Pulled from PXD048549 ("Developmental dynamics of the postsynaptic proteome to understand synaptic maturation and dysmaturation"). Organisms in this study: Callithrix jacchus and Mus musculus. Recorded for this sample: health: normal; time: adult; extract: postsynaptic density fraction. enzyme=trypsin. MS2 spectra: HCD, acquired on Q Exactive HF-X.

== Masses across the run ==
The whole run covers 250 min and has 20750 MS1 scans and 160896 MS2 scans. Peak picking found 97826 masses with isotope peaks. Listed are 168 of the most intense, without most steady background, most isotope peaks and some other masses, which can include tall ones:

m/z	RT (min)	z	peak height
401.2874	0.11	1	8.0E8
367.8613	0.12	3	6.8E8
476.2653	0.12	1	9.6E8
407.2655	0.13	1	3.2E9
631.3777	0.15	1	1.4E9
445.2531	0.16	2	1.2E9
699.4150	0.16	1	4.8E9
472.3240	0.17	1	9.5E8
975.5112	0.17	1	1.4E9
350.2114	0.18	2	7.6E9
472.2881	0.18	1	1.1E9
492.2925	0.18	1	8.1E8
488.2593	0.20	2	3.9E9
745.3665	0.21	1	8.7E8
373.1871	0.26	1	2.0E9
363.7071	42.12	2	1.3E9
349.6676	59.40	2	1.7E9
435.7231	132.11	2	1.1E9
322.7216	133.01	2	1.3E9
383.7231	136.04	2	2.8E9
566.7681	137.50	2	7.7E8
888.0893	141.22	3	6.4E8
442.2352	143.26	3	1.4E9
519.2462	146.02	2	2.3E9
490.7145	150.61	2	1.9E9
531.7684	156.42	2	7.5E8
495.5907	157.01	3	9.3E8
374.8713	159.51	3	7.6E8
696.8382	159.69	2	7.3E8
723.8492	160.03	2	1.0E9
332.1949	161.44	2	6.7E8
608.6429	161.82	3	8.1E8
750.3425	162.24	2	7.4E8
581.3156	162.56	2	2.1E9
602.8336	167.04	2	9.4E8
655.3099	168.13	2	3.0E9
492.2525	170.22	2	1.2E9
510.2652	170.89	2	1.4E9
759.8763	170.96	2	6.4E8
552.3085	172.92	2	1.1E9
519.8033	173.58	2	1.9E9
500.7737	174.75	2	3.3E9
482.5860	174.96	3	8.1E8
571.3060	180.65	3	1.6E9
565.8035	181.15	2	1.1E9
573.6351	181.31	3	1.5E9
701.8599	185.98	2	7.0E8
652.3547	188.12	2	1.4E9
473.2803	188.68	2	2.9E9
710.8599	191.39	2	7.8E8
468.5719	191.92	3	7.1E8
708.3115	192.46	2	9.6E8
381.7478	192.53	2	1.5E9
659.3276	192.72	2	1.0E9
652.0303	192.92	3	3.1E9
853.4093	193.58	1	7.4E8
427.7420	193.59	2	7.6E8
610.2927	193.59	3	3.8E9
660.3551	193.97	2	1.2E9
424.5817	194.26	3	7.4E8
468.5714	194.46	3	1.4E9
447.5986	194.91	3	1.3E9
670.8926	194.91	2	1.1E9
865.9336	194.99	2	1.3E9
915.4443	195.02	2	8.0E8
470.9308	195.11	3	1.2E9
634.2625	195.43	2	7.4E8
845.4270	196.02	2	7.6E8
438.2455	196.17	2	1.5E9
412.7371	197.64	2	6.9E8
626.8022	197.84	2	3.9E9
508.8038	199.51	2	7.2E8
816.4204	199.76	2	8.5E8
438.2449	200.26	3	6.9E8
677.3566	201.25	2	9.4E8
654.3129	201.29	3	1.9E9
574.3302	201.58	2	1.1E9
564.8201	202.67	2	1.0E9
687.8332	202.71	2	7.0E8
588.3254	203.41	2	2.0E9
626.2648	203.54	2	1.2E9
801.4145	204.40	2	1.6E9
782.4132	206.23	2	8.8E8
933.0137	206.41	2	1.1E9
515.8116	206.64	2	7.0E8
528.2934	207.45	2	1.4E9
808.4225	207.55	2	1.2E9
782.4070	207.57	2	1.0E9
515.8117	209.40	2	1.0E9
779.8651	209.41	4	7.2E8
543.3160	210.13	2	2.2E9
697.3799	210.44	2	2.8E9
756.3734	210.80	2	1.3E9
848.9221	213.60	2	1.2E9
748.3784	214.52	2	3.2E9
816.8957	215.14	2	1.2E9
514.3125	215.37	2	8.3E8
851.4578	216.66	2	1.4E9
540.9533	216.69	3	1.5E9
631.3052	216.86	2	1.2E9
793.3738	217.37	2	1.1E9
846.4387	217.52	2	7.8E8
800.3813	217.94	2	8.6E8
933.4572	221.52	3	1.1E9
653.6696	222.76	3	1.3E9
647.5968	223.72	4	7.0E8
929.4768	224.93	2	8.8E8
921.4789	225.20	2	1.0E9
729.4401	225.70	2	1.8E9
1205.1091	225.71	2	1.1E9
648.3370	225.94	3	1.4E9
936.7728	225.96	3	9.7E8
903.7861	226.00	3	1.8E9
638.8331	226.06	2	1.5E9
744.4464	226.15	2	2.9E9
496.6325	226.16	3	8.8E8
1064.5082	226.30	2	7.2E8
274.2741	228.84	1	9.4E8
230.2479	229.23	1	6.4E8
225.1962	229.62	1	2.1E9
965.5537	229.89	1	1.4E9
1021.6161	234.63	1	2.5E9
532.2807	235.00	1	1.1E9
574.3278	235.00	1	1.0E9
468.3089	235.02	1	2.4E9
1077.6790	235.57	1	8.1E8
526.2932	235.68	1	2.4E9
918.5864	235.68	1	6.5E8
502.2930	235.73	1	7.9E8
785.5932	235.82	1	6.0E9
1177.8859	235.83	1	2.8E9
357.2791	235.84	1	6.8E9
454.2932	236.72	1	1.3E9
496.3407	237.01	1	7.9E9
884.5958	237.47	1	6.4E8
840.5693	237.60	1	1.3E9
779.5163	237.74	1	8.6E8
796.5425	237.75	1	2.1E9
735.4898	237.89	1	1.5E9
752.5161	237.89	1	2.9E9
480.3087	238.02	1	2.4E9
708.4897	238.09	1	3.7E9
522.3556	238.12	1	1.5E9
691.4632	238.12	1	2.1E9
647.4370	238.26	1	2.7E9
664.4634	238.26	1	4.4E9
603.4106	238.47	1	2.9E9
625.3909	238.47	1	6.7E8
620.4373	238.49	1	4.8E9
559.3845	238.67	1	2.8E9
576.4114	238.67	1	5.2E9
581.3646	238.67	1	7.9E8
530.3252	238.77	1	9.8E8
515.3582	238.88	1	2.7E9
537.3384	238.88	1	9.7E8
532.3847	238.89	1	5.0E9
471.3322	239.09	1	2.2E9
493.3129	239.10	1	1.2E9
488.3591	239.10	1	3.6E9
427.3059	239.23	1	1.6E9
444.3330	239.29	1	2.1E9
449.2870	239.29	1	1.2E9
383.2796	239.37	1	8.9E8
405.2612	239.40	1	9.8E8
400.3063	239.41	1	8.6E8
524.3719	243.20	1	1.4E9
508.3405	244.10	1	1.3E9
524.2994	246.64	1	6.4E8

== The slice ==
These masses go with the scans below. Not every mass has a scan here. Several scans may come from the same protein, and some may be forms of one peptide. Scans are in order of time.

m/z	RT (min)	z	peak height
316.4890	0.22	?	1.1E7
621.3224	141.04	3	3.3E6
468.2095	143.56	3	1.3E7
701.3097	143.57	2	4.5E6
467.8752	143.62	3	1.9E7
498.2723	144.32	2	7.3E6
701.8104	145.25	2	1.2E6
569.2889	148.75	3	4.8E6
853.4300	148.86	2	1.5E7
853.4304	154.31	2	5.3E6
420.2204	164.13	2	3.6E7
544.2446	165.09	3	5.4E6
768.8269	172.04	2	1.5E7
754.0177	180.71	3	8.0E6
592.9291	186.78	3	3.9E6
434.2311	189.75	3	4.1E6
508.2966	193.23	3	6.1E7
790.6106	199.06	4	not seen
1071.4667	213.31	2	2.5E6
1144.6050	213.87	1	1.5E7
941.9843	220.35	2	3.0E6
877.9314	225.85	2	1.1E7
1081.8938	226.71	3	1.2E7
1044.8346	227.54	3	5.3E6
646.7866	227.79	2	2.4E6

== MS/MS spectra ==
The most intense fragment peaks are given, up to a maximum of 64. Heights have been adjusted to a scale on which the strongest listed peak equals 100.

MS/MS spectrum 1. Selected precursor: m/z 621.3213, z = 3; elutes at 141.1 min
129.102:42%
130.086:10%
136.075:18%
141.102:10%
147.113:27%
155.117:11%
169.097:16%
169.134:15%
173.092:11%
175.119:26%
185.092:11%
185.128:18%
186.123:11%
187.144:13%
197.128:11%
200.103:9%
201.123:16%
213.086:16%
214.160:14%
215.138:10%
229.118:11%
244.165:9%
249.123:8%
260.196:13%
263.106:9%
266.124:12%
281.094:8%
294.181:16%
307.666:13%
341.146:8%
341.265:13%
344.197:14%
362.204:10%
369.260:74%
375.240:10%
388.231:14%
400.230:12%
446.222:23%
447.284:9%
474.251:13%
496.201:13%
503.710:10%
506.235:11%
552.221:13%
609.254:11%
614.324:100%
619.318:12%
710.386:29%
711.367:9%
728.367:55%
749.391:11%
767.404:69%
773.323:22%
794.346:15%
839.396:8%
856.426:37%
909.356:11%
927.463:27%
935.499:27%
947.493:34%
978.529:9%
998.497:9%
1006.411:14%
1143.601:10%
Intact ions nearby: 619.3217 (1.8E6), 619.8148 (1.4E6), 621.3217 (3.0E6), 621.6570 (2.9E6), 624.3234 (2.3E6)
Interpreted peaks: {"175.119": "y1 +R", "388.231": "y3 +NV", "614.324": "y5 +PE", "307.666": "y5²⁺", "728.367": "y6 +N", "856.426": "y7 +Q", "927.463": "y8 +A", "998.497": "y9 +A", "369.260": "b3 +RVI", "710.386": "b6 +PED", "767.404": "b7 +G", "935.499": "b9 +PA", "839.396": "y7-NH3", "749.391": "b7-H2O", "341.265": "a3", "141.102": "int PA-CO", "169.097": "int PA", "200.103": "int AQ", "341.146": "int NPE", "496.201": "int PEDGP"}
Shortlist:
1. RVIPEDGPAAQNPENVR, probability 99%
Protein: 2-oxoglutarate dehydrogenase complex component E1 (OGDH, F6WZI4)

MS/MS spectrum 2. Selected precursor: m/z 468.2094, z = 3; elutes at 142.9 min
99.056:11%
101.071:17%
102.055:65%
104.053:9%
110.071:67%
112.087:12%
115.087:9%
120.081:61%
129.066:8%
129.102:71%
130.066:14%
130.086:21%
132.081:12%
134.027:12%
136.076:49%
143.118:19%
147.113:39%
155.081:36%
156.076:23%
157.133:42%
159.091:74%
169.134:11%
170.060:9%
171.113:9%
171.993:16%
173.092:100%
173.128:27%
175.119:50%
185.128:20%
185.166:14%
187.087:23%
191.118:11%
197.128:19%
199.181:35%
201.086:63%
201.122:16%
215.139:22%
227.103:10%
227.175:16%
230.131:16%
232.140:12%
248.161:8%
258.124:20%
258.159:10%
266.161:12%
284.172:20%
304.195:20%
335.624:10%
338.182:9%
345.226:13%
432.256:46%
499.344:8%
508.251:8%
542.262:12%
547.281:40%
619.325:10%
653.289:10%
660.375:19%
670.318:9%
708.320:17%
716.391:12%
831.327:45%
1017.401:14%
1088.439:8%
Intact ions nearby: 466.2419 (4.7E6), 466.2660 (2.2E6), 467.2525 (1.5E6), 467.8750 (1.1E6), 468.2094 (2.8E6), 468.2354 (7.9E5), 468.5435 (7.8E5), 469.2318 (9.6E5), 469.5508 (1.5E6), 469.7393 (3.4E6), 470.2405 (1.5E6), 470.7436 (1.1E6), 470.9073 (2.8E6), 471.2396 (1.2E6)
Interpreted peaks: {"147.113": "y1 +K", "284.172": "y2 +H", "542.262": "y4 +EE", "670.318": "y5 +Q", "831.327": "y6 +C[+58.0055]", "1017.401": "y7 +W", "1088.439": "y8 +A", "201.086": "b2 +AE", "129.102": "y1-H2O", "130.086": "y1-NH3", "266.161": "y2-H2O", "653.289": "y5-NH3", "173.092": "a2", "101.071": "Imm-Q", "102.055": "Imm-E", "110.071": "Imm-H", "159.091": "Imm-W"}
Shortlist:
1. AELAWC[+58.0055]QEEHK as its M+1 isotope, probability 99%
Protein: 2-oxoglutarate dehydrogenase complex component E1 (OGDH, F6WZI4)

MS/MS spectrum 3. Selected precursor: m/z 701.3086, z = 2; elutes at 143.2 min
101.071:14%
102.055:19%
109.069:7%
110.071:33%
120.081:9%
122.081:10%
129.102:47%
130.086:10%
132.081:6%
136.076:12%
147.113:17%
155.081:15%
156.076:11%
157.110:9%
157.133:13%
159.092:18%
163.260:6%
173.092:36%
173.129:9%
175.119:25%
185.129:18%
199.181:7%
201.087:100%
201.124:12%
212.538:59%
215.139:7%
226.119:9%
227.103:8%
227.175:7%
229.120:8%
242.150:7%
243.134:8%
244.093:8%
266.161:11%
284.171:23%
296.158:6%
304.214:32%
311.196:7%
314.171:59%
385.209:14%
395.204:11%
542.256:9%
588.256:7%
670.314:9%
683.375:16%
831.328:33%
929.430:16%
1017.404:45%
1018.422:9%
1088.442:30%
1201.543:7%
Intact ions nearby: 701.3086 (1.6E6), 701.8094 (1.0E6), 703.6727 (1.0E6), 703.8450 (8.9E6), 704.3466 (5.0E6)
Interpreted peaks: {"147.113": "y1 +K", "284.171": "y2 +H", "542.256": "y4 +EE", "670.314": "y5 +Q", "831.328": "y6 +C[+58.0055]", "1017.404": "y7 +W", "1088.442": "y8 +A", "201.087": "b2 +AE", "314.171": "b3 +L", "385.209": "b4 +A", "129.102": "y1-H2O", "130.086": "y1-NH3", "266.161": "y2-H2O", "395.204": "y3-H2O", "296.158": "b3-H2O", "173.092": "a2", "157.133": "int LA-CO", "185.129": "int LA", "215.139": "int EL-CO", "243.134": "int EL", "101.071": "Imm-Q", "102.055": "Imm-E", "110.071": "Imm-H", "159.092": "Imm-W"}
Shortlist:
1. AELAWC[+58.0055]QEEHK, probability 99%
Protein: 2-oxoglutarate dehydrogenase complex component E1 (OGDH, F6WZI4)

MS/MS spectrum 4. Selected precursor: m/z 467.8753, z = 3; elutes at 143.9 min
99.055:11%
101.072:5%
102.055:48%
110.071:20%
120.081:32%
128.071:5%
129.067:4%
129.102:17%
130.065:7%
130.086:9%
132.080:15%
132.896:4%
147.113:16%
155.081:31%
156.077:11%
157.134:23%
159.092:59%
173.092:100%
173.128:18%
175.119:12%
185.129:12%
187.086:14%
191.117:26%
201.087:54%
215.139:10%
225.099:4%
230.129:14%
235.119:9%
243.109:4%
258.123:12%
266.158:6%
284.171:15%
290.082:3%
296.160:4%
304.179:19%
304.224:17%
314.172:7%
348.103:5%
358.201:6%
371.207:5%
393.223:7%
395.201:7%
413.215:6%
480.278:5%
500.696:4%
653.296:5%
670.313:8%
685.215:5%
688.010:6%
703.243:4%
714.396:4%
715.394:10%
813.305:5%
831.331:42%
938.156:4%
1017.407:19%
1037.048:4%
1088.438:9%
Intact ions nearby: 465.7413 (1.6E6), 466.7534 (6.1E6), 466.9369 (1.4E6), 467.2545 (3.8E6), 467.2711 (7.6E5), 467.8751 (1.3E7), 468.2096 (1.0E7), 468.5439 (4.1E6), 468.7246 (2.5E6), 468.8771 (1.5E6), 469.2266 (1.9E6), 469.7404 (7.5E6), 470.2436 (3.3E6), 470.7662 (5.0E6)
Same neutral mass as scan 3, at another charge. The peaks in common include scan 3's b2, b3, y1, y2, y5, y6, y7 and y8.
Interpreted peaks: {"147.113": "y1 +K", "284.171": "y2 +H", "413.215": "y3 +E", "670.313": "y5 +QE", "831.331": "y6 +C[+58.0055]", "1017.407": "y7 +W", "1088.438": "y8 +A", "201.087": "b2 +AE", "314.172": "b3 +L", "129.102": "y1-H2O", "130.086": "y1-NH3", "395.201": "y3-H2O", "653.296": "y5-NH3", "500.696": "y7-NH3²⁺", "296.160": "b3-H2O", "173.092": "a2", "157.134": "int LA-CO", "185.129": "int LA", "230.129": "int AW-CO", "258.123": "int AW", "290.082": "int C[+58.0055]Q", "348.103": "int WC[+58.0055]", "371.207": "int LAW", "101.072": "Imm-Q", "102.055": "Imm-E", "110.071": "Imm-H", "159.092": "Imm-W"}
Shortlist:
1. AELAWC[+58.0055]QEEHK, probability 99%
Protein: 2-oxoglutarate dehydrogenase complex component E1 (OGDH, F6WZI4)

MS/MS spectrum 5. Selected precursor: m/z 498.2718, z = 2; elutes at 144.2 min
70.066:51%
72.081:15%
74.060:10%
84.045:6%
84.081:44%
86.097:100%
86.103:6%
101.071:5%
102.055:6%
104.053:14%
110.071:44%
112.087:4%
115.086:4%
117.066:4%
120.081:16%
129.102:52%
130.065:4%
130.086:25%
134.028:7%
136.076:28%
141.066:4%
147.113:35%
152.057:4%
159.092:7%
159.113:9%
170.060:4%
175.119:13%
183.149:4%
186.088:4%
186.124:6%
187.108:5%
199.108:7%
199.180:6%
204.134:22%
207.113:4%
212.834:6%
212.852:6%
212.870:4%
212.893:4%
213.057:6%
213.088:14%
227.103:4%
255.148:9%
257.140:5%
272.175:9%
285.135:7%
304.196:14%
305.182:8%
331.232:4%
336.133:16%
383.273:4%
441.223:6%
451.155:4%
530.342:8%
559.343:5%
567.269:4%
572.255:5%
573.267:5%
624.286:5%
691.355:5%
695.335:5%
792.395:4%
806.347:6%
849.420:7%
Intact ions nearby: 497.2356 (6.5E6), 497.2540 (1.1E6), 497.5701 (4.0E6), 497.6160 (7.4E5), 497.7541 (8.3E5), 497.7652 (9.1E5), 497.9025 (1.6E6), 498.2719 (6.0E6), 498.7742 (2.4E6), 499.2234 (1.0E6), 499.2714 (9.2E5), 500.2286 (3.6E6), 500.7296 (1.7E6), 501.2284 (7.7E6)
Interpreted peaks: {"147.113": "y1 +K", "204.134": "y2 +G", "305.182": "y3 +T", "383.273": "b3 +RLL", "530.342": "b4 +F", "691.355": "b5 +C[+58.0055]", "792.395": "b6 +T", "849.420": "b7 +G", "129.102": "y1-H2O", "130.086": "y1-NH3", "186.124": "y2-H2O", "187.108": "y2-NH3", "74.060": "Imm-T", "84.081": "Imm-K-NH3", "86.097": "Imm-L/I", "112.087": "Imm-R-NH3", "120.081": "Imm-F"}
Shortlist:
1. RLLFC[+58.0055]TGK, probability 50%
2. RLIFC[+58.0055]TGK, probability 50%
The sequence fits with Ile and with Leu.
Protein: 2-oxoglutarate dehydrogenase complex component E1 (OGDH, F6WZI4)

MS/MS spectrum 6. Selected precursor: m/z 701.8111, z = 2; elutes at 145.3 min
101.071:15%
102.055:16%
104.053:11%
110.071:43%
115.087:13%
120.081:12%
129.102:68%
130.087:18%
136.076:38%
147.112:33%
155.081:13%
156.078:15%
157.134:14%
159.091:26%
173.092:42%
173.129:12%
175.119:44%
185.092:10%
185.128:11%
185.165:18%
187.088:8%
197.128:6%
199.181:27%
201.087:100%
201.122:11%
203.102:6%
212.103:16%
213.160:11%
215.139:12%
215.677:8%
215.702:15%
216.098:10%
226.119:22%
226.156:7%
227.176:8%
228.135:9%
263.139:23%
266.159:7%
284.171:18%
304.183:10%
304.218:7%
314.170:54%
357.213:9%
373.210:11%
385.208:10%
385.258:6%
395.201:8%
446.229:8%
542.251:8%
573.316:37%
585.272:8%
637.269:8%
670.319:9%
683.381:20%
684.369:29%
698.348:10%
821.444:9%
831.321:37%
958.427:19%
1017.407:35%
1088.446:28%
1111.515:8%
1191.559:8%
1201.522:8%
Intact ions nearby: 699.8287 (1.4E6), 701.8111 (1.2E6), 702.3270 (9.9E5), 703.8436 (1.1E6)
Interpreted peaks: {"147.112": "y1 +K", "284.171": "y2 +H", "542.251": "y4 +EE", "670.319": "y5 +Q", "831.321": "y6 +C[+58.0055]", "1017.407": "y7 +W", "1088.446": "y8 +A", "1201.522": "y9 +L", "201.087": "b2 +AE", "314.170": "b3 +L", "385.208": "b4 +A", "129.102": "y1-H2O", "130.087": "y1-NH3", "266.159": "y2-H2O", "395.201": "y3-H2O", "173.092": "a2", "357.213": "a4", "101.071": "Imm-Q", "102.055": "Imm-E", "110.071": "Imm-H", "159.091": "Imm-W"}
Shortlist:
1. AELAWC[+58.0055]QEEHK as its M+1 isotope, probability 99%
Protein: 2-oxoglutarate dehydrogenase complex component E1 (OGDH, F6WZI4)

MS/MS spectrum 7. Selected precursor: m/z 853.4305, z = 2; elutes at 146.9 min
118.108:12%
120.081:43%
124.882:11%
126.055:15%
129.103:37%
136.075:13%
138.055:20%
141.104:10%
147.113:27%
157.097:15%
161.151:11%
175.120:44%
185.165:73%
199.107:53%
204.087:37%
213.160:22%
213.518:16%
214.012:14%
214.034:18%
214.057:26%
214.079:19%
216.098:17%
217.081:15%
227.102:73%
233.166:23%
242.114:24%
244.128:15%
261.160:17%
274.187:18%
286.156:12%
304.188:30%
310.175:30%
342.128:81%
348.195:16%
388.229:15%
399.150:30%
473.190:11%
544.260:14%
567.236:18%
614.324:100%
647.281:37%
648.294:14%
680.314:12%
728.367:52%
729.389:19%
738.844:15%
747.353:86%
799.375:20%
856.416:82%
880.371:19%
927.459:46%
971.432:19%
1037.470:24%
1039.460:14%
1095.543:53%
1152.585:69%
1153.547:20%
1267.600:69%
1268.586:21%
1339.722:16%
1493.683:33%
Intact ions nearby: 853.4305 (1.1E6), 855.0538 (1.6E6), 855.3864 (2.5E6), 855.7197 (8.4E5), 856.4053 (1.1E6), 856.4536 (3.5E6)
Relative to scan 1, this peptide measures about 156.10 Da lighter. Shared peaks include that scan's y1, y3, y5, y6, y7 and y8. Moved by the same mass: scan 1's b3 to 213.160 (b2 here).
Interpreted peaks: {"175.120": "y1 +R", "274.187": "y2 +V", "388.229": "y3 +N", "614.324": "y5 +PE", "728.367": "y6 +N", "856.416": "y7 +Q", "927.459": "y8 +A", "1095.543": "y10 +PA", "1152.585": "y11 +G", "1267.600": "y12 +D", "1493.683": "y14 +PE", "747.353": "y14²⁺", "213.160": "b2 +VI", "738.844": "y14-NH3²⁺", "185.165": "a2", "199.107": "int PE-CO", "227.102": "int PE", "342.128": "int PED", "399.150": "int PEDG", "567.236": "int PEDGPA"}
Shortlist:
1. VIPEDGPAAQNPENVR, probability 99%
Protein: 2-oxoglutarate dehydrogenase complex component E1 (OGDH, F6WZI4)

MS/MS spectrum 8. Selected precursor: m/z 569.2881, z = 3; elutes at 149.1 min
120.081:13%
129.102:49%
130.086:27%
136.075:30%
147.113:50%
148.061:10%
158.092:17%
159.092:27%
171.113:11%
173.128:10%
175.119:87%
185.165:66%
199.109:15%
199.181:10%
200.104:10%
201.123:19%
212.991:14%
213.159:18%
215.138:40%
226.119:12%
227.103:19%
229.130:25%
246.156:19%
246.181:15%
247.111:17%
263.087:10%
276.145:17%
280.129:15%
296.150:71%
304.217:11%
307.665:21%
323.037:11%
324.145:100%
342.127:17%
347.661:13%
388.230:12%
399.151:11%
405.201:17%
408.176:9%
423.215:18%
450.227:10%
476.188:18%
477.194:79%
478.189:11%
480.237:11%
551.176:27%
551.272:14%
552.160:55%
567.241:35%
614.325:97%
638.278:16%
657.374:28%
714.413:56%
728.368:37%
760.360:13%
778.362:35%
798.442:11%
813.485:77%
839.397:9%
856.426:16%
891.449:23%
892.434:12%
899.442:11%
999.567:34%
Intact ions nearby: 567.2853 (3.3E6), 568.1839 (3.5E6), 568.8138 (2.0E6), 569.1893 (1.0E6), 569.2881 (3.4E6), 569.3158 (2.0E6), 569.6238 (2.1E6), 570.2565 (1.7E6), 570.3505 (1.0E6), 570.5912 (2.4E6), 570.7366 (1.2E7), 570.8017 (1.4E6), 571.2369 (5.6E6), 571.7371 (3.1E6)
The same neutral mass as scan 7, in a different charge state, but 2 min later. The peaks in common include scan 7's b2, y1, y3, y5, y6 and y7.
Interpreted peaks: {"175.119": "y1 +R", "388.230": "y3 +NV", "614.325": "y5 +PE", "307.665": "y5²⁺", "728.368": "y6 +N", "856.426": "y7 +Q", "213.159": "b2 +VI", "158.092": "y1-NH3", "839.397": "y7-NH3", "185.165": "a2", "226.119": "int GPA", "342.127": "int PED", "399.151": "int PEDG", "567.241": "int PEDGPA"}
Shortlist:
1. VIPEDGPAAQNPENVR, probability 90%
Protein: 2-oxoglutarate dehydrogenase complex component E1 (OGDH, F6WZI4)

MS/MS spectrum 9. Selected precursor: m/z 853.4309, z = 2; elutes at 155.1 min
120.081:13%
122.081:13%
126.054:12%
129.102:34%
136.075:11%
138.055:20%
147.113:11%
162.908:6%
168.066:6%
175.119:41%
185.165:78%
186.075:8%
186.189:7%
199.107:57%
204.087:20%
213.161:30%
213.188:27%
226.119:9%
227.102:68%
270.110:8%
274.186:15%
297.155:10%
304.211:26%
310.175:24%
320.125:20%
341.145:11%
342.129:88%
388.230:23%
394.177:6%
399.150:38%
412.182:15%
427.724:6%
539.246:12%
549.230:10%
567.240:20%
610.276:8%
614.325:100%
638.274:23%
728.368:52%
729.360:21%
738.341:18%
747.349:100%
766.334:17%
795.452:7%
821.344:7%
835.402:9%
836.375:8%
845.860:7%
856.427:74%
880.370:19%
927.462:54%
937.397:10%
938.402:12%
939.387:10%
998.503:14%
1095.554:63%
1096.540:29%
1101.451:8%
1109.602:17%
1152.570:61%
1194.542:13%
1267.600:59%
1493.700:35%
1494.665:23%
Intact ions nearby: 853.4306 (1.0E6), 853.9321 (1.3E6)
The same precursor as scan 7, but 8 min later. Recurring here: that scan's y6, y7, y8, y10, y11, y12, y14 and y14²⁺.
Interpreted peaks: {"175.119": "y1 +R", "274.186": "y2 +V", "388.230": "y3 +N", "614.325": "y5 +PE", "728.368": "y6 +N", "856.427": "y7 +Q", "927.462": "y8 +A", "998.503": "y9 +A", "1095.554": "y10 +P", "1152.570": "y11 +G", "1267.600": "y12 +D", "1493.700": "y14 +PE", "747.349": "y14²⁺", "213.161": "b2 +VI", "738.341": "y14-H2O²⁺", "185.165": "a2", "199.107": "int PE-CO", "226.119": "int GPA", "227.102": "int PE", "270.110": "int DGP", "297.155": "int GPAA", "341.145": "int NPE", "342.129": "int PED", "399.150": "int PEDG", "567.240": "int PEDGPA"}
Shortlist:
1. VIPEDGPAAQNPENVR, probability 99%
Protein: 2-oxoglutarate dehydrogenase complex component E1 (OGDH, F6WZI4)

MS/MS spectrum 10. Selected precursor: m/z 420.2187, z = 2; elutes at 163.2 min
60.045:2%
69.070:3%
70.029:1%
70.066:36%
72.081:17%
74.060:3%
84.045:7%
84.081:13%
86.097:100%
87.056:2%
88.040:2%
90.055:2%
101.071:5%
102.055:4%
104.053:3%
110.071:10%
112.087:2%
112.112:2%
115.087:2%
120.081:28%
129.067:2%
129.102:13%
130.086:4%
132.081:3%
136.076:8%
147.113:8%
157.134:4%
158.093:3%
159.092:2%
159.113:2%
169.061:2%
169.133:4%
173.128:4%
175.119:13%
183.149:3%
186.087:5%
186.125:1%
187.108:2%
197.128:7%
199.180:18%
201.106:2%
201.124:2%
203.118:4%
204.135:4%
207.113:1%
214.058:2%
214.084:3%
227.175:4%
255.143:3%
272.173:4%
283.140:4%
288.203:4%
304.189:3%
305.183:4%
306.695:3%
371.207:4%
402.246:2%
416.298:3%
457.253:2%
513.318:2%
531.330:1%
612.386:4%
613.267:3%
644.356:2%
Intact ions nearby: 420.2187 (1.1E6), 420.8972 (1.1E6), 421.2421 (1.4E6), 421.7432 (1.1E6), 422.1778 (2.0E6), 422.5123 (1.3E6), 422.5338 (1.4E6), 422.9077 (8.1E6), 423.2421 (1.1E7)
Interpreted peaks: {"147.113": "y1 +K", "204.135": "y2 +G", "305.183": "y3 +T", "613.267": "y5 +FC[+58.0055]", "227.175": "b2 +LL", "129.102": "y1-H2O", "130.086": "y1-NH3", "186.125": "y2-H2O", "187.108": "y2-NH3", "199.180": "a2", "74.060": "Imm-T", "84.081": "Imm-K-NH3", "86.097": "Imm-L/I", "120.081": "Imm-F"}
Shortlist:
1. LLFC[+58.0055]TGK, probability 45%
2. LIFC[+58.0055]TGK, probability 45%
The sequence fits with Ile and with Leu.
Protein: 2-oxoglutarate dehydrogenase complex component E1 (OGDH, F6WZI4)

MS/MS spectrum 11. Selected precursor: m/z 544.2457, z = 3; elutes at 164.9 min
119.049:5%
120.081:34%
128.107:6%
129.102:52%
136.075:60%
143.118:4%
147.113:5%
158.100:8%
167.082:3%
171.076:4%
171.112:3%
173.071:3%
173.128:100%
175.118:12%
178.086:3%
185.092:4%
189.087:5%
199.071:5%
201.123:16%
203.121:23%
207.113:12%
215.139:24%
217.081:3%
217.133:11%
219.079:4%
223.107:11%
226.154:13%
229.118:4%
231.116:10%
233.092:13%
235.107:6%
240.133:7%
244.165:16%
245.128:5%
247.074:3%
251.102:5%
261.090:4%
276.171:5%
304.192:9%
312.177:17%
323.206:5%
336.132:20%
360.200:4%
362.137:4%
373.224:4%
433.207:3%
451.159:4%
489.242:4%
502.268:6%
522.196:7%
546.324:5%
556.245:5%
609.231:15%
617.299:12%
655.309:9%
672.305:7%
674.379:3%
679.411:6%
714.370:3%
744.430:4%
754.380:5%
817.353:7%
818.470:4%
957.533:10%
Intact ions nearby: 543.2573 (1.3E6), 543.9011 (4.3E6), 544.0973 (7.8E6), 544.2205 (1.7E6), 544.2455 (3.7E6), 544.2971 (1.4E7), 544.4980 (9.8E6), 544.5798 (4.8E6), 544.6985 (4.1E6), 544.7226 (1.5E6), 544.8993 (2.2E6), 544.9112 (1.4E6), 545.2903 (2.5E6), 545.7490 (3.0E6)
Interpreted peaks: {"175.118": "y1 +R", "312.177": "y2 +H", "556.245": "y4 +ED", "655.309": "y5 +V", "754.380": "y6 +V", "231.116": "b2 +MV", "433.207": "y7-NH3²⁺", "203.121": "a2"}
Shortlist:
1. MVEMEEQVVEDHR, probability 80%
Protein: Kinesin-like protein KIF2A (Kif2a, P28740, Mus musculus), if the peptide is right

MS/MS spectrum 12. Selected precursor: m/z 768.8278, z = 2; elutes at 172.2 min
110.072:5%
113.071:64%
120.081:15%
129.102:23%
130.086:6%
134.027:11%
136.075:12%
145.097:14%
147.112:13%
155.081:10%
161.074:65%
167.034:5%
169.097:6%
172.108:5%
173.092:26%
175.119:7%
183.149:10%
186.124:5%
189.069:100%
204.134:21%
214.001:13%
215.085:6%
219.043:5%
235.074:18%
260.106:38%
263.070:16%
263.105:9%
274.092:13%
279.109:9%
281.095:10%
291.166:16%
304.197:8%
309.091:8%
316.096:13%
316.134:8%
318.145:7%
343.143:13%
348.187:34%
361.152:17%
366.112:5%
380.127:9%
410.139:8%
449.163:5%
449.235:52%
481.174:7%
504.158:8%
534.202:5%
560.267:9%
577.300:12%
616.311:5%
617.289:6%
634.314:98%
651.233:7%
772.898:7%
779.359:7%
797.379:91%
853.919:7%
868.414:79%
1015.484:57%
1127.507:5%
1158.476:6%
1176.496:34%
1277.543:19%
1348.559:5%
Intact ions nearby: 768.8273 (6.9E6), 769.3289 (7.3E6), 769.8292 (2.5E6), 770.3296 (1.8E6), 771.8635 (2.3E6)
Interpreted peaks: {"147.112": "y1 +K", "204.134": "y2 +G", "291.166": "y3 +S", "348.187": "y4 +G", "449.235": "y5 +T", "634.314": "y7 +GQ", "797.379": "y8 +Y", "868.414": "y9 +A", "1015.484": "y10 +F", "1176.496": "y11 +C[+58.0055]", "1277.543": "y12 +T", "189.069": "b2 +GM", "260.106": "b3 +A", "361.152": "b4 +T", "129.102": "y1-H2O", "130.086": "y1-NH3", "186.124": "y2-H2O", "560.267": "y6-NH3", "617.289": "y7-NH3", "1158.476": "y11-H2O", "343.143": "b4-H2O", "504.158": "b5-H2O", "161.074": "a2", "145.097": "int AT-CO", "155.081": "int AT-H2O", "173.092": "int AT", "235.074": "int TC[+58.0055]-CO", "263.070": "int TC[+58.0055]", "281.095": "int C[+58.0055]F-CO", "309.091": "int C[+58.0055]F", "380.127": "int C[+58.0055]FA", "410.139": "int TC[+58.0055]F", "481.174": "int ATC[+58.0055]F", "120.081": "Imm-F", "136.075": "Imm-Y"}
Shortlist:
1. GMATC[+58.0055]FAYGQTGSGK, probability 99%
Protein: Kinesin-like protein KIF2A (Kif2a, P28740, Mus musculus) (or a close relative)

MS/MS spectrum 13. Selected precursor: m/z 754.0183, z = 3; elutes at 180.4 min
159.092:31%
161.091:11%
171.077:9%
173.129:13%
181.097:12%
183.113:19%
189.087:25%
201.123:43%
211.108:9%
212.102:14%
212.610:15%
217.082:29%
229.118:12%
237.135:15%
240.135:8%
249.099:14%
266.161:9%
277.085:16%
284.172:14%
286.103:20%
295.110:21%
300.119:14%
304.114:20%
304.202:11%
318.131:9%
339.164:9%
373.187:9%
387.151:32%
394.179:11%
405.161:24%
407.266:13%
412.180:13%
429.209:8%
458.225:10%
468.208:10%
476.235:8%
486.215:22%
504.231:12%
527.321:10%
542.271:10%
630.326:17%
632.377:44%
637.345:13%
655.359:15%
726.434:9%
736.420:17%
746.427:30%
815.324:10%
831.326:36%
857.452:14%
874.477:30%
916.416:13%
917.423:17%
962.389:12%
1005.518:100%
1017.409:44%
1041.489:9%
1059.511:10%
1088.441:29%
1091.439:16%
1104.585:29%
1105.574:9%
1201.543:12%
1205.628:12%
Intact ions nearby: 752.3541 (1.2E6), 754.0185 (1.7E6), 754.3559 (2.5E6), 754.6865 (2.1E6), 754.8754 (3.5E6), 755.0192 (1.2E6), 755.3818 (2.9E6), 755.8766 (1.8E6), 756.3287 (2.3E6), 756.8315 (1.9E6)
Relative to scan 4, the neutral mass is about 858.43 Da heavier. Recurring here: that scan's y2, y6, y7 and y8. Moved by the same mass: that scan's b2 to 1059.511 (b9 here).
Interpreted peaks: {"284.172": "y2 +HK", "831.326": "y6", "1017.409": "y7 +W", "1088.441": "y8 +A", "229.118": "b2 +EV", "1059.511": "b9", "266.161": "y2-H2O", "211.108": "b2-H2O", "339.164": "b3-H2O", "630.326": "b5-H2O", "1041.489": "b9-H2O", "201.123": "a2", "387.151": "int QEE", "412.180": "int PNAE", "159.092": "Imm-W"}
Shortlist:
1. EVQKYPNAELAWC[+58.0055]QEEHK, probability 90%
Protein: 2-oxoglutarate dehydrogenase complex component E1 (OGDH, F6WZI4)

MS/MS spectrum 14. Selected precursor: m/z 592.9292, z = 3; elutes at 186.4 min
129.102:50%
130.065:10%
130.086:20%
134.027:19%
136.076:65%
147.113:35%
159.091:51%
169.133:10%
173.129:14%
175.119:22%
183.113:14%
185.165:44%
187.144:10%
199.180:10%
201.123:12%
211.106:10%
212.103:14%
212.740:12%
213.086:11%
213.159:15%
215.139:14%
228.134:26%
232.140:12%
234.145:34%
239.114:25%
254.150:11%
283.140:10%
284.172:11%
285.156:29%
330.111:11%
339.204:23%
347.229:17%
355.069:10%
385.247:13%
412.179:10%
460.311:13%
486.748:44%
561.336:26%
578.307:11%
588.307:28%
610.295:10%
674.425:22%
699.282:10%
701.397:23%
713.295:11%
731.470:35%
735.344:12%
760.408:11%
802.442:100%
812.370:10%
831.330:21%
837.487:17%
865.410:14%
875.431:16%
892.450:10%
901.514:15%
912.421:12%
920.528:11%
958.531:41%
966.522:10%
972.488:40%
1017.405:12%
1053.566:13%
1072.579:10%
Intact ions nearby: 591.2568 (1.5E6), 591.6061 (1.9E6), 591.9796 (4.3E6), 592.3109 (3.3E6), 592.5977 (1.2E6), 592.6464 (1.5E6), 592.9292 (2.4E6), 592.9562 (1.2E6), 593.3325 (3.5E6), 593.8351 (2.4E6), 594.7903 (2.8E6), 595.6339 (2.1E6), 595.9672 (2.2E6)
Interpreted peaks: {"147.113": "y1 +K", "284.172": "y2 +H", "831.330": "y6", "1017.405": "y7 +W", "129.102": "y1-H2O", "130.086": "y1-NH3", "136.076": "Imm-Y", "159.091": "Imm-W"}
Shortlist:
1. YPNAELAWC[+58.0055]QEEHK as its M+1 isotope, probability 70%
Protein: 2-oxoglutarate dehydrogenase complex component E1 (OGDH, F6WZI4), if the peptide is right

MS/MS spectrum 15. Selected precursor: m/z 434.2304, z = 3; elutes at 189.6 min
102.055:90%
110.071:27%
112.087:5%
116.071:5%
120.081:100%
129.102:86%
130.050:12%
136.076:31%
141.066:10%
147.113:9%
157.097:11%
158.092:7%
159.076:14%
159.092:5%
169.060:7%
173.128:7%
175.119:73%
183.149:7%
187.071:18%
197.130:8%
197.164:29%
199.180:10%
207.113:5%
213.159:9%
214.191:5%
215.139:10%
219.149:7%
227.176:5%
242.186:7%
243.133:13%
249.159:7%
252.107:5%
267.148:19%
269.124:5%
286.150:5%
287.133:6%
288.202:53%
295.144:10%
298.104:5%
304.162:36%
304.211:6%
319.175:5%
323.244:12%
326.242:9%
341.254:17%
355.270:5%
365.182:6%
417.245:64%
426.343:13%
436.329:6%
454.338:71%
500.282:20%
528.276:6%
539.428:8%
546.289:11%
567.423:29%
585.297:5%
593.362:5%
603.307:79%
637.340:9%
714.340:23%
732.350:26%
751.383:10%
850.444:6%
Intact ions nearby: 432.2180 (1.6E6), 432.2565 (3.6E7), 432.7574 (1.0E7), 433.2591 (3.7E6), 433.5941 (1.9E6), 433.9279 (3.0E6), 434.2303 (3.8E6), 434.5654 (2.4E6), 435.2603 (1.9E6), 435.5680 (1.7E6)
Interpreted peaks: {"175.119": "y1 +R", "288.202": "y2 +L", "500.282": "y4 +PD", "637.340": "y5 +H", "319.175": "y5²⁺", "751.383": "y6 +N", "850.444": "y7 +V", "157.097": "b2 +GV", "304.162": "b3 +F", "158.092": "y1-NH3", "129.102": "a2", "110.071": "Imm-H", "112.087": "Imm-R-NH3", "120.081": "Imm-F"}
Shortlist:
1. GVFFVNHPDLR, probability 99%
Protein: NADH dehydrogenase [ubiquinone] iron-sulfur protein 3, mitochondrial (NDUFS3, F6VZL4)

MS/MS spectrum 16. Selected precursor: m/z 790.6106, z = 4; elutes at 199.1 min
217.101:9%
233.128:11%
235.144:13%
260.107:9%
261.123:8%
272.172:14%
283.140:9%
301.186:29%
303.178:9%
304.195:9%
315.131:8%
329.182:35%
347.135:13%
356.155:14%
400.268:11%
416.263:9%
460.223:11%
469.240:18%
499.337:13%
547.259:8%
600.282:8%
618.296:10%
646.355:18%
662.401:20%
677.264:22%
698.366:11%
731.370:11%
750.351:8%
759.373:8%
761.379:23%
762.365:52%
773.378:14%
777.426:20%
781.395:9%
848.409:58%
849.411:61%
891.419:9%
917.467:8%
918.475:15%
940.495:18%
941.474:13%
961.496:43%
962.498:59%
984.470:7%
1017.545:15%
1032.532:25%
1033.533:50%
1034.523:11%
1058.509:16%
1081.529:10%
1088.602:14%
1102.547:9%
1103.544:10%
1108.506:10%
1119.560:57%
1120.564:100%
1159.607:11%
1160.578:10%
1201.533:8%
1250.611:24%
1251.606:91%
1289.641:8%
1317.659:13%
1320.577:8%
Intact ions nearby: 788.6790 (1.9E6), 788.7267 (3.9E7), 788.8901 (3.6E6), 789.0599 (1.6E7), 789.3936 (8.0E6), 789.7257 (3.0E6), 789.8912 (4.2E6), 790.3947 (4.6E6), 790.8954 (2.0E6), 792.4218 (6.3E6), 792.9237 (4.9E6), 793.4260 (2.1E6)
Interpreted peaks: {"272.172": "y2 +PR", "400.268": "y3 +K", "499.337": "y4 +V", "662.401": "y5 +Y", "777.426": "y6 +D", "940.495": "y7 +Y", "1103.544": "y8 +Y", "1160.578": "y9 +G", "261.123": "b2 +YP", "759.373": "b7", "233.128": "a2", "731.370": "a7"}
Shortlist:
1. YPNAELAWC[+58.0055]QEEHKNQGYYDYVKPR, probability 90%
Protein: 2-oxoglutarate dehydrogenase complex component E1 (OGDH, F6WZI4)
Likely interfering peptide: SGAIMSALSDTEIQR, 2+, precursor 789.89. Ions: y2 303.178, b4 329.182, y3 416.263, b5 460.223, b6 547.259, b7 618.296, y5 646.355, y6 761.379, y7 848.409, y8 961.496, y9 1032.532, y10 1119.560, y11 1250.611

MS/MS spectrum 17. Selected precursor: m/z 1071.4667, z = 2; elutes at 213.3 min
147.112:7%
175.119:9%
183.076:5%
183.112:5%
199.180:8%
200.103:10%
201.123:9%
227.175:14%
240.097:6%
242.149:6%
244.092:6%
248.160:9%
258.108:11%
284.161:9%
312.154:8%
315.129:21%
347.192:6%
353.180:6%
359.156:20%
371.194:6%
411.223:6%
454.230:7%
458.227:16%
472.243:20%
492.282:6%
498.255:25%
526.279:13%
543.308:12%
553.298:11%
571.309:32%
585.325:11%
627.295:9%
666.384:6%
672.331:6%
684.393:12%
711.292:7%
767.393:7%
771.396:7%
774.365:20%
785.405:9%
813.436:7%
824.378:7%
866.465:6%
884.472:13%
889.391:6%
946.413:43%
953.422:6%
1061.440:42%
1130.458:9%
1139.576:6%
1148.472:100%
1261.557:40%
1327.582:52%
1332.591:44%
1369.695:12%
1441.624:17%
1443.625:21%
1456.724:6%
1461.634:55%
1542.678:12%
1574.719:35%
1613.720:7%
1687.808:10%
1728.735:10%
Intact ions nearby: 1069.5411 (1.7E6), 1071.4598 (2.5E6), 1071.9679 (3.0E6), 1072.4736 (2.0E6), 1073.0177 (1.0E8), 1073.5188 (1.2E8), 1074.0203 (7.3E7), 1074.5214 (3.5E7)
Interpreted peaks: {"175.119": "y1 +R", "711.292": "y5", "824.378": "y6 +I", "953.422": "y7 +E", "1327.582": "y10 +PNY", "1441.624": "y11 +N", "1542.678": "y12 +T", "1613.720": "y13 +A", "1728.735": "y14 +D", "200.103": "b2 +AQ", "315.129": "b3 +D", "183.076": "b2-NH3"}
Shortlist:
1. AQDVDATNPNYEIMC[+58.0055]MIR, probability 99%
Protein: Kinesin-like protein KIF2A (Kif2a, P28740, Mus musculus)

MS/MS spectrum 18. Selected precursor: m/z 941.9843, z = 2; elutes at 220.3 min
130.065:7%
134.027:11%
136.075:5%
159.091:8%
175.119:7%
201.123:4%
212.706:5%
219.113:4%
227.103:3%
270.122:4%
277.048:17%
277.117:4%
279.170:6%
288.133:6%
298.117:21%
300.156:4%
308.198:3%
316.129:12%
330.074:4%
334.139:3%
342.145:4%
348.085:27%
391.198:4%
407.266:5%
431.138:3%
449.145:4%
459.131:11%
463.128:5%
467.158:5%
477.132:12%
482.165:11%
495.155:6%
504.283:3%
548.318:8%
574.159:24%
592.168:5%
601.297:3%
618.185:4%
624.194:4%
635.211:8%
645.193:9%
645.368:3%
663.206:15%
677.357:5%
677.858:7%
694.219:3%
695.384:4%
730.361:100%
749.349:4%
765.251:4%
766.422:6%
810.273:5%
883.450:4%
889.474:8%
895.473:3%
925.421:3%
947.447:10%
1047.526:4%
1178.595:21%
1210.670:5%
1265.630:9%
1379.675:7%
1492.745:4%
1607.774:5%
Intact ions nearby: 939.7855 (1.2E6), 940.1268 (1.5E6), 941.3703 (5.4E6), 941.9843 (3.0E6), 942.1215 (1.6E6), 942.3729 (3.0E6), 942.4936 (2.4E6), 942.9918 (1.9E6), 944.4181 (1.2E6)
Interpreted peaks: {"175.119": "y1 +R", "548.318": "y4 +PIY", "695.384": "y5 +F", "766.422": "y6 +A", "895.473": "y7 +E", "1178.595": "y9 +PW", "1265.630": "y10 +S", "1379.675": "y11 +N", "1492.745": "y12 +L", "1607.774": "y13 +D", "391.198": "b3 +KFD", "504.283": "b4 +L", "601.297": "b5-NH3", "136.075": "Imm-Y", "159.091": "Imm-W"}
Shortlist:
1. KFDLNSPWEAFPIYR, probability 90%
Protein: NADH dehydrogenase [ubiquinone] iron-sulfur protein 3, mitochondrial (NDUFS3, F6VZL4)

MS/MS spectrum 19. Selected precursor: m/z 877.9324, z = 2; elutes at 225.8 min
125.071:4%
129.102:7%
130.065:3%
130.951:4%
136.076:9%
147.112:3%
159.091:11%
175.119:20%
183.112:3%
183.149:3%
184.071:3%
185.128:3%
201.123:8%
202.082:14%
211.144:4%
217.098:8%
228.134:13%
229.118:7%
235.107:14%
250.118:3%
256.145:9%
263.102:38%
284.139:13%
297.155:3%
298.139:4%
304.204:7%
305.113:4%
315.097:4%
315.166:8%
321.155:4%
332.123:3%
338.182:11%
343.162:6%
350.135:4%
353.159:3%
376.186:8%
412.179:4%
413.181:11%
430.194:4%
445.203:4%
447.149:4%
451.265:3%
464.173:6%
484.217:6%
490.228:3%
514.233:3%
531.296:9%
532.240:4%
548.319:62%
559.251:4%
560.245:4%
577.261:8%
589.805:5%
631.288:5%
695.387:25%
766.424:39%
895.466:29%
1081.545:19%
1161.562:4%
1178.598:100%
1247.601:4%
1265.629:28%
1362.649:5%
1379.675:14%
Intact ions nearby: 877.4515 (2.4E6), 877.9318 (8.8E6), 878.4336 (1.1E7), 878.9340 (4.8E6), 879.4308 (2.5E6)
Relative to scan 18, the neutral mass is about 128.10 Da lighter. Shared peaks include that scan's y1, y4, y5, y6, y7, y9, y10 and y11. Shifted by that mass: that scan's b4 to 376.186 (b3 here).
Interpreted peaks: {"175.119": "y1 +R", "338.182": "y2 +Y", "451.265": "y3 +I", "548.319": "y4 +P", "695.387": "y5 +F", "766.424": "y6 +A", "895.466": "y7 +E", "1081.545": "y8 +W", "1178.598": "y9 +P", "589.805": "y9²⁺", "1265.629": "y10 +S", "1379.675": "y11 +N", "263.102": "b2 +FD", "376.186": "b3 +L", "490.228": "b4 +N", "577.261": "b5 +S", "321.155": "y2-NH3", "531.296": "y4-NH3", "1161.562": "y9-NH3", "1362.649": "y11-NH3", "559.251": "b5-H2O", "235.107": "a2", "183.149": "int PI-CO", "184.071": "int NS-H2O", "201.123": "int DL-CO", "202.082": "int NS", "211.144": "int PI", "228.134": "int LN", "229.118": "int DL", "256.145": "int PW-CO", "284.139": "int PW", "297.155": "int LNS-H2O", "315.166": "int LNS", "343.162": "int DLN", "413.181": "int PWE", "430.194": "int DLNS", "484.217": "int PWEA", "631.288": "int PWEAF", "136.076": "Imm-Y", "159.091": "Imm-W"}
Shortlist:
1. FDLNSPWEAFPIYR, probability 99%
Protein: NADH dehydrogenase [ubiquinone] iron-sulfur protein 3, mitochondrial (NDUFS3, F6VZL4)

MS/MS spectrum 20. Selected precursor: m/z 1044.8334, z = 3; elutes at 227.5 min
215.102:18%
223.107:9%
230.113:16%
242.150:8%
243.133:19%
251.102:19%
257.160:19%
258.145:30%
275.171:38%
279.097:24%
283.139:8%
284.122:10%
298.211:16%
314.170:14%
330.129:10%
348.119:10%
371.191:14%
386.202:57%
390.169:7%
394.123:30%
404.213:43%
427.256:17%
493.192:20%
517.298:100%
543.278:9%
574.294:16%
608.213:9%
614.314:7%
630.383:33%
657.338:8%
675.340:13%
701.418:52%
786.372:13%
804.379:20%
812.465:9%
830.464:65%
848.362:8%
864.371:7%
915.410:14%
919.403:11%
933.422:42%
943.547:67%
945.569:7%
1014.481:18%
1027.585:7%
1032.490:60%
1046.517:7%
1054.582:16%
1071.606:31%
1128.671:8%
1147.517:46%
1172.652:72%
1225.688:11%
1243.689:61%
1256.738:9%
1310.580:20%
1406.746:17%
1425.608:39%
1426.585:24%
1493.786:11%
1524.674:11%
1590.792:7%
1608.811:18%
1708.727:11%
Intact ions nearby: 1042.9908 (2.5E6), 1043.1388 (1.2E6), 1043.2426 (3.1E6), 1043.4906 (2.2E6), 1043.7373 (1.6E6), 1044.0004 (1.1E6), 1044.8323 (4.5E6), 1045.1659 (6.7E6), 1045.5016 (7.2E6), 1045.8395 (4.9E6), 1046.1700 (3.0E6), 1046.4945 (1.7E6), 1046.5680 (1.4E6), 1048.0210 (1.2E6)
Interpreted peaks: {"275.171": "y2 +QK", "404.213": "y3 +E", "517.298": "y4 +L", "630.383": "y5 +I", "701.418": "y6 +A", "830.464": "y7 +E", "943.547": "y8 +L", "1071.606": "y9 +Q", "1172.652": "y10 +T", "1243.689": "y11 +A", "1406.746": "y12 +Y", "1493.786": "y13 +S", "1608.811": "y14 +D", "298.211": "b3 +ALL", "427.256": "b4 +E", "574.294": "b5 +M[+15.9949]", "675.340": "b6 +T", "804.379": "b7 +E", "933.422": "b8 +E", "1032.490": "b9 +V", "1147.517": "b10 +D", "1310.580": "b11 +Y", "1425.608": "b12 +D", "1524.674": "b13 +V", "257.160": "y2-H2O", "258.145": "y2-NH3", "386.202": "y3-H2O", "1054.582": "y9-NH3", "1225.688": "y11-H2O", "1590.792": "y14-H2O", "786.372": "b7-H2O", "915.410": "b8-H2O", "1014.481": "b9-H2O", "1708.727": "b15-H2O", "215.102": "int VD", "223.107": "int SY-CO", "230.113": "int TQ", "242.150": "int QL", "243.133": "int LE", "251.102": "int SY", "279.097": "int DY", "314.170": "int LEA", "330.129": "int DVD", "371.191": "int QLE", "390.169": "int LEM[+15.9949]", "394.123": "int DYD", "493.192": "int VDYD"}
Shortlist:
1. ALLEM[+15.9949]TEEVDYDVDSYATQLEAILEQK, probability 99%
Protein: Kinesin-like protein KIF2A (Kif2a, P28740, Mus musculus)

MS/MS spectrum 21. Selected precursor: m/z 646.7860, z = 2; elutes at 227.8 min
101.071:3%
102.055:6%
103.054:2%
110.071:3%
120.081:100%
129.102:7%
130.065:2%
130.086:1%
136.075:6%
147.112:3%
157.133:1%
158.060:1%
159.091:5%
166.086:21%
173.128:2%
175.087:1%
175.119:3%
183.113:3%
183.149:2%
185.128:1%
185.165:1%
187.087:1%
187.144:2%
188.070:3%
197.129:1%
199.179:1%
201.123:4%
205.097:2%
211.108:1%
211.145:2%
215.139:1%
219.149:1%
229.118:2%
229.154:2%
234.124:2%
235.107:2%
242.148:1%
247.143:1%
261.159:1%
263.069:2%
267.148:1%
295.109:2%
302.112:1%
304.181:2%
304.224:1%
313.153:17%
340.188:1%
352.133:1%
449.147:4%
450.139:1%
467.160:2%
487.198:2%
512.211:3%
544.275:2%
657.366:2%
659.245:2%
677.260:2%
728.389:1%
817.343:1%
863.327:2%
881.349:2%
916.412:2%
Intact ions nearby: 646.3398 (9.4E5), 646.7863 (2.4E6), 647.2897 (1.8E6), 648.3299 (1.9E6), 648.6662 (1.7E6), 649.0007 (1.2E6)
Interpreted peaks: {"166.086": "y1 +F", "313.153": "y2 +F", "229.118": "b2 +EV", "677.260": "b5 +WDM[+15.9949]", "881.349": "b7 +FG", "211.108": "b2-H2O", "512.211": "b4-H2O", "659.245": "b5-H2O", "916.412": "b8-CH4SO", "102.055": "a1", "201.123": "a2", "205.097": "int FG", "219.149": "int VF-CO", "247.143": "int VF", "263.069": "int DM[+15.9949]", "295.109": "int M[+15.9949]F", "302.112": "int WD", "352.133": "int M[+15.9949]FG", "449.147": "int WDM[+15.9949]", "467.160": "int DM[+15.9949]FG", "120.081": "Imm-F", "159.091": "Imm-W"}
Shortlist:
1. EVWDM[+15.9949]FGVFF, probability 99%
Protein: NADH dehydrogenase [ubiquinone] iron-sulfur protein 3, mitochondrial (NDUFS3, F6VZL4)

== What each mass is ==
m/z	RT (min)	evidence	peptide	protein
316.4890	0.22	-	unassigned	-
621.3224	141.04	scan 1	RVIPEDGPAAQNPENVR	OGDH
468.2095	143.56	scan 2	AELAWC[+58.0055]QEEHK as its M+1 isotope	OGDH
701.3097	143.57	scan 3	AELAWC[+58.0055]QEEHK	OGDH
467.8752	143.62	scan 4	AELAWC[+58.0055]QEEHK	OGDH
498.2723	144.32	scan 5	RLLFC[+58.0055]TGK (I or L uncertain)	OGDH
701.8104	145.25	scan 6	AELAWC[+58.0055]QEEHK as its M+1 isotope	OGDH
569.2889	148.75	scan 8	VIPEDGPAAQNPENVR	OGDH
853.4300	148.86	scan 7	VIPEDGPAAQNPENVR	OGDH
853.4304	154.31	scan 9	VIPEDGPAAQNPENVR	OGDH
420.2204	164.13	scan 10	LLFC[+58.0055]TGK (I or L uncertain)	OGDH
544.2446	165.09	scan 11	MVEMEEQVVEDHR (uncertain)	Kif2a, if the peptide is right
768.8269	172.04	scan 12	GMATC[+58.0055]FAYGQTGSGK	Kif2a (or a close relative)
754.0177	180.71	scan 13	EVQKYPNAELAWC[+58.0055]QEEHK	OGDH
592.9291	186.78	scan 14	YPNAELAWC[+58.0055]QEEHK as its M+1 isotope (uncertain)	OGDH, if the peptide is right
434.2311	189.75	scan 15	GVFFVNHPDLR	NDUFS3
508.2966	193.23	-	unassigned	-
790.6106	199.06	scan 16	YPNAELAWC[+58.0055]QEEHKNQGYYDYVKPR	OGDH
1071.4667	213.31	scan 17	AQDVDATNPNYEIMC[+58.0055]MIR	Kif2a
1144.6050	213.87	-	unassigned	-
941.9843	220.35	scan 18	KFDLNSPWEAFPIYR	NDUFS3
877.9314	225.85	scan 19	FDLNSPWEAFPIYR	NDUFS3
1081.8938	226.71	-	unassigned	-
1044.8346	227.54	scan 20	ALLEM[+15.9949]TEEVDYDVDSYATQLEAILEQK	Kif2a
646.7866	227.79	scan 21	EVWDM[+15.9949]FGVFF	NDUFS3

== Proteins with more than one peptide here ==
- Scans 1, 2, 3, 4, 5, 6, 7, 8, 9, 10, 13 and 16: 7 peptides of 2-oxoglutarate dehydrogenase complex component E1 (OGDH, F6WZI4). These scans cover residues 898-922 and 959-987 of its 1038 residues. Scan 14 may belong here too.
- Scans 12, 17 and 20: 3 peptides of Kinesin-like protein KIF2A (Kif2a, P28740, Mus musculus). These scans cover residues 184-201, 304-318 and 643-669 of its 705 residues. 1 of the peptides could also come from a close relative. Scan 11 may belong here too.
- Scans 15, 18, 19 and 21: 4 peptides of NADH dehydrogenase [ubiquinone] iron-sulfur protein 3, mitochondrial (NDUFS3, F6VZL4). These scans cover residues 167-183 and 230-244 of its 262 residues.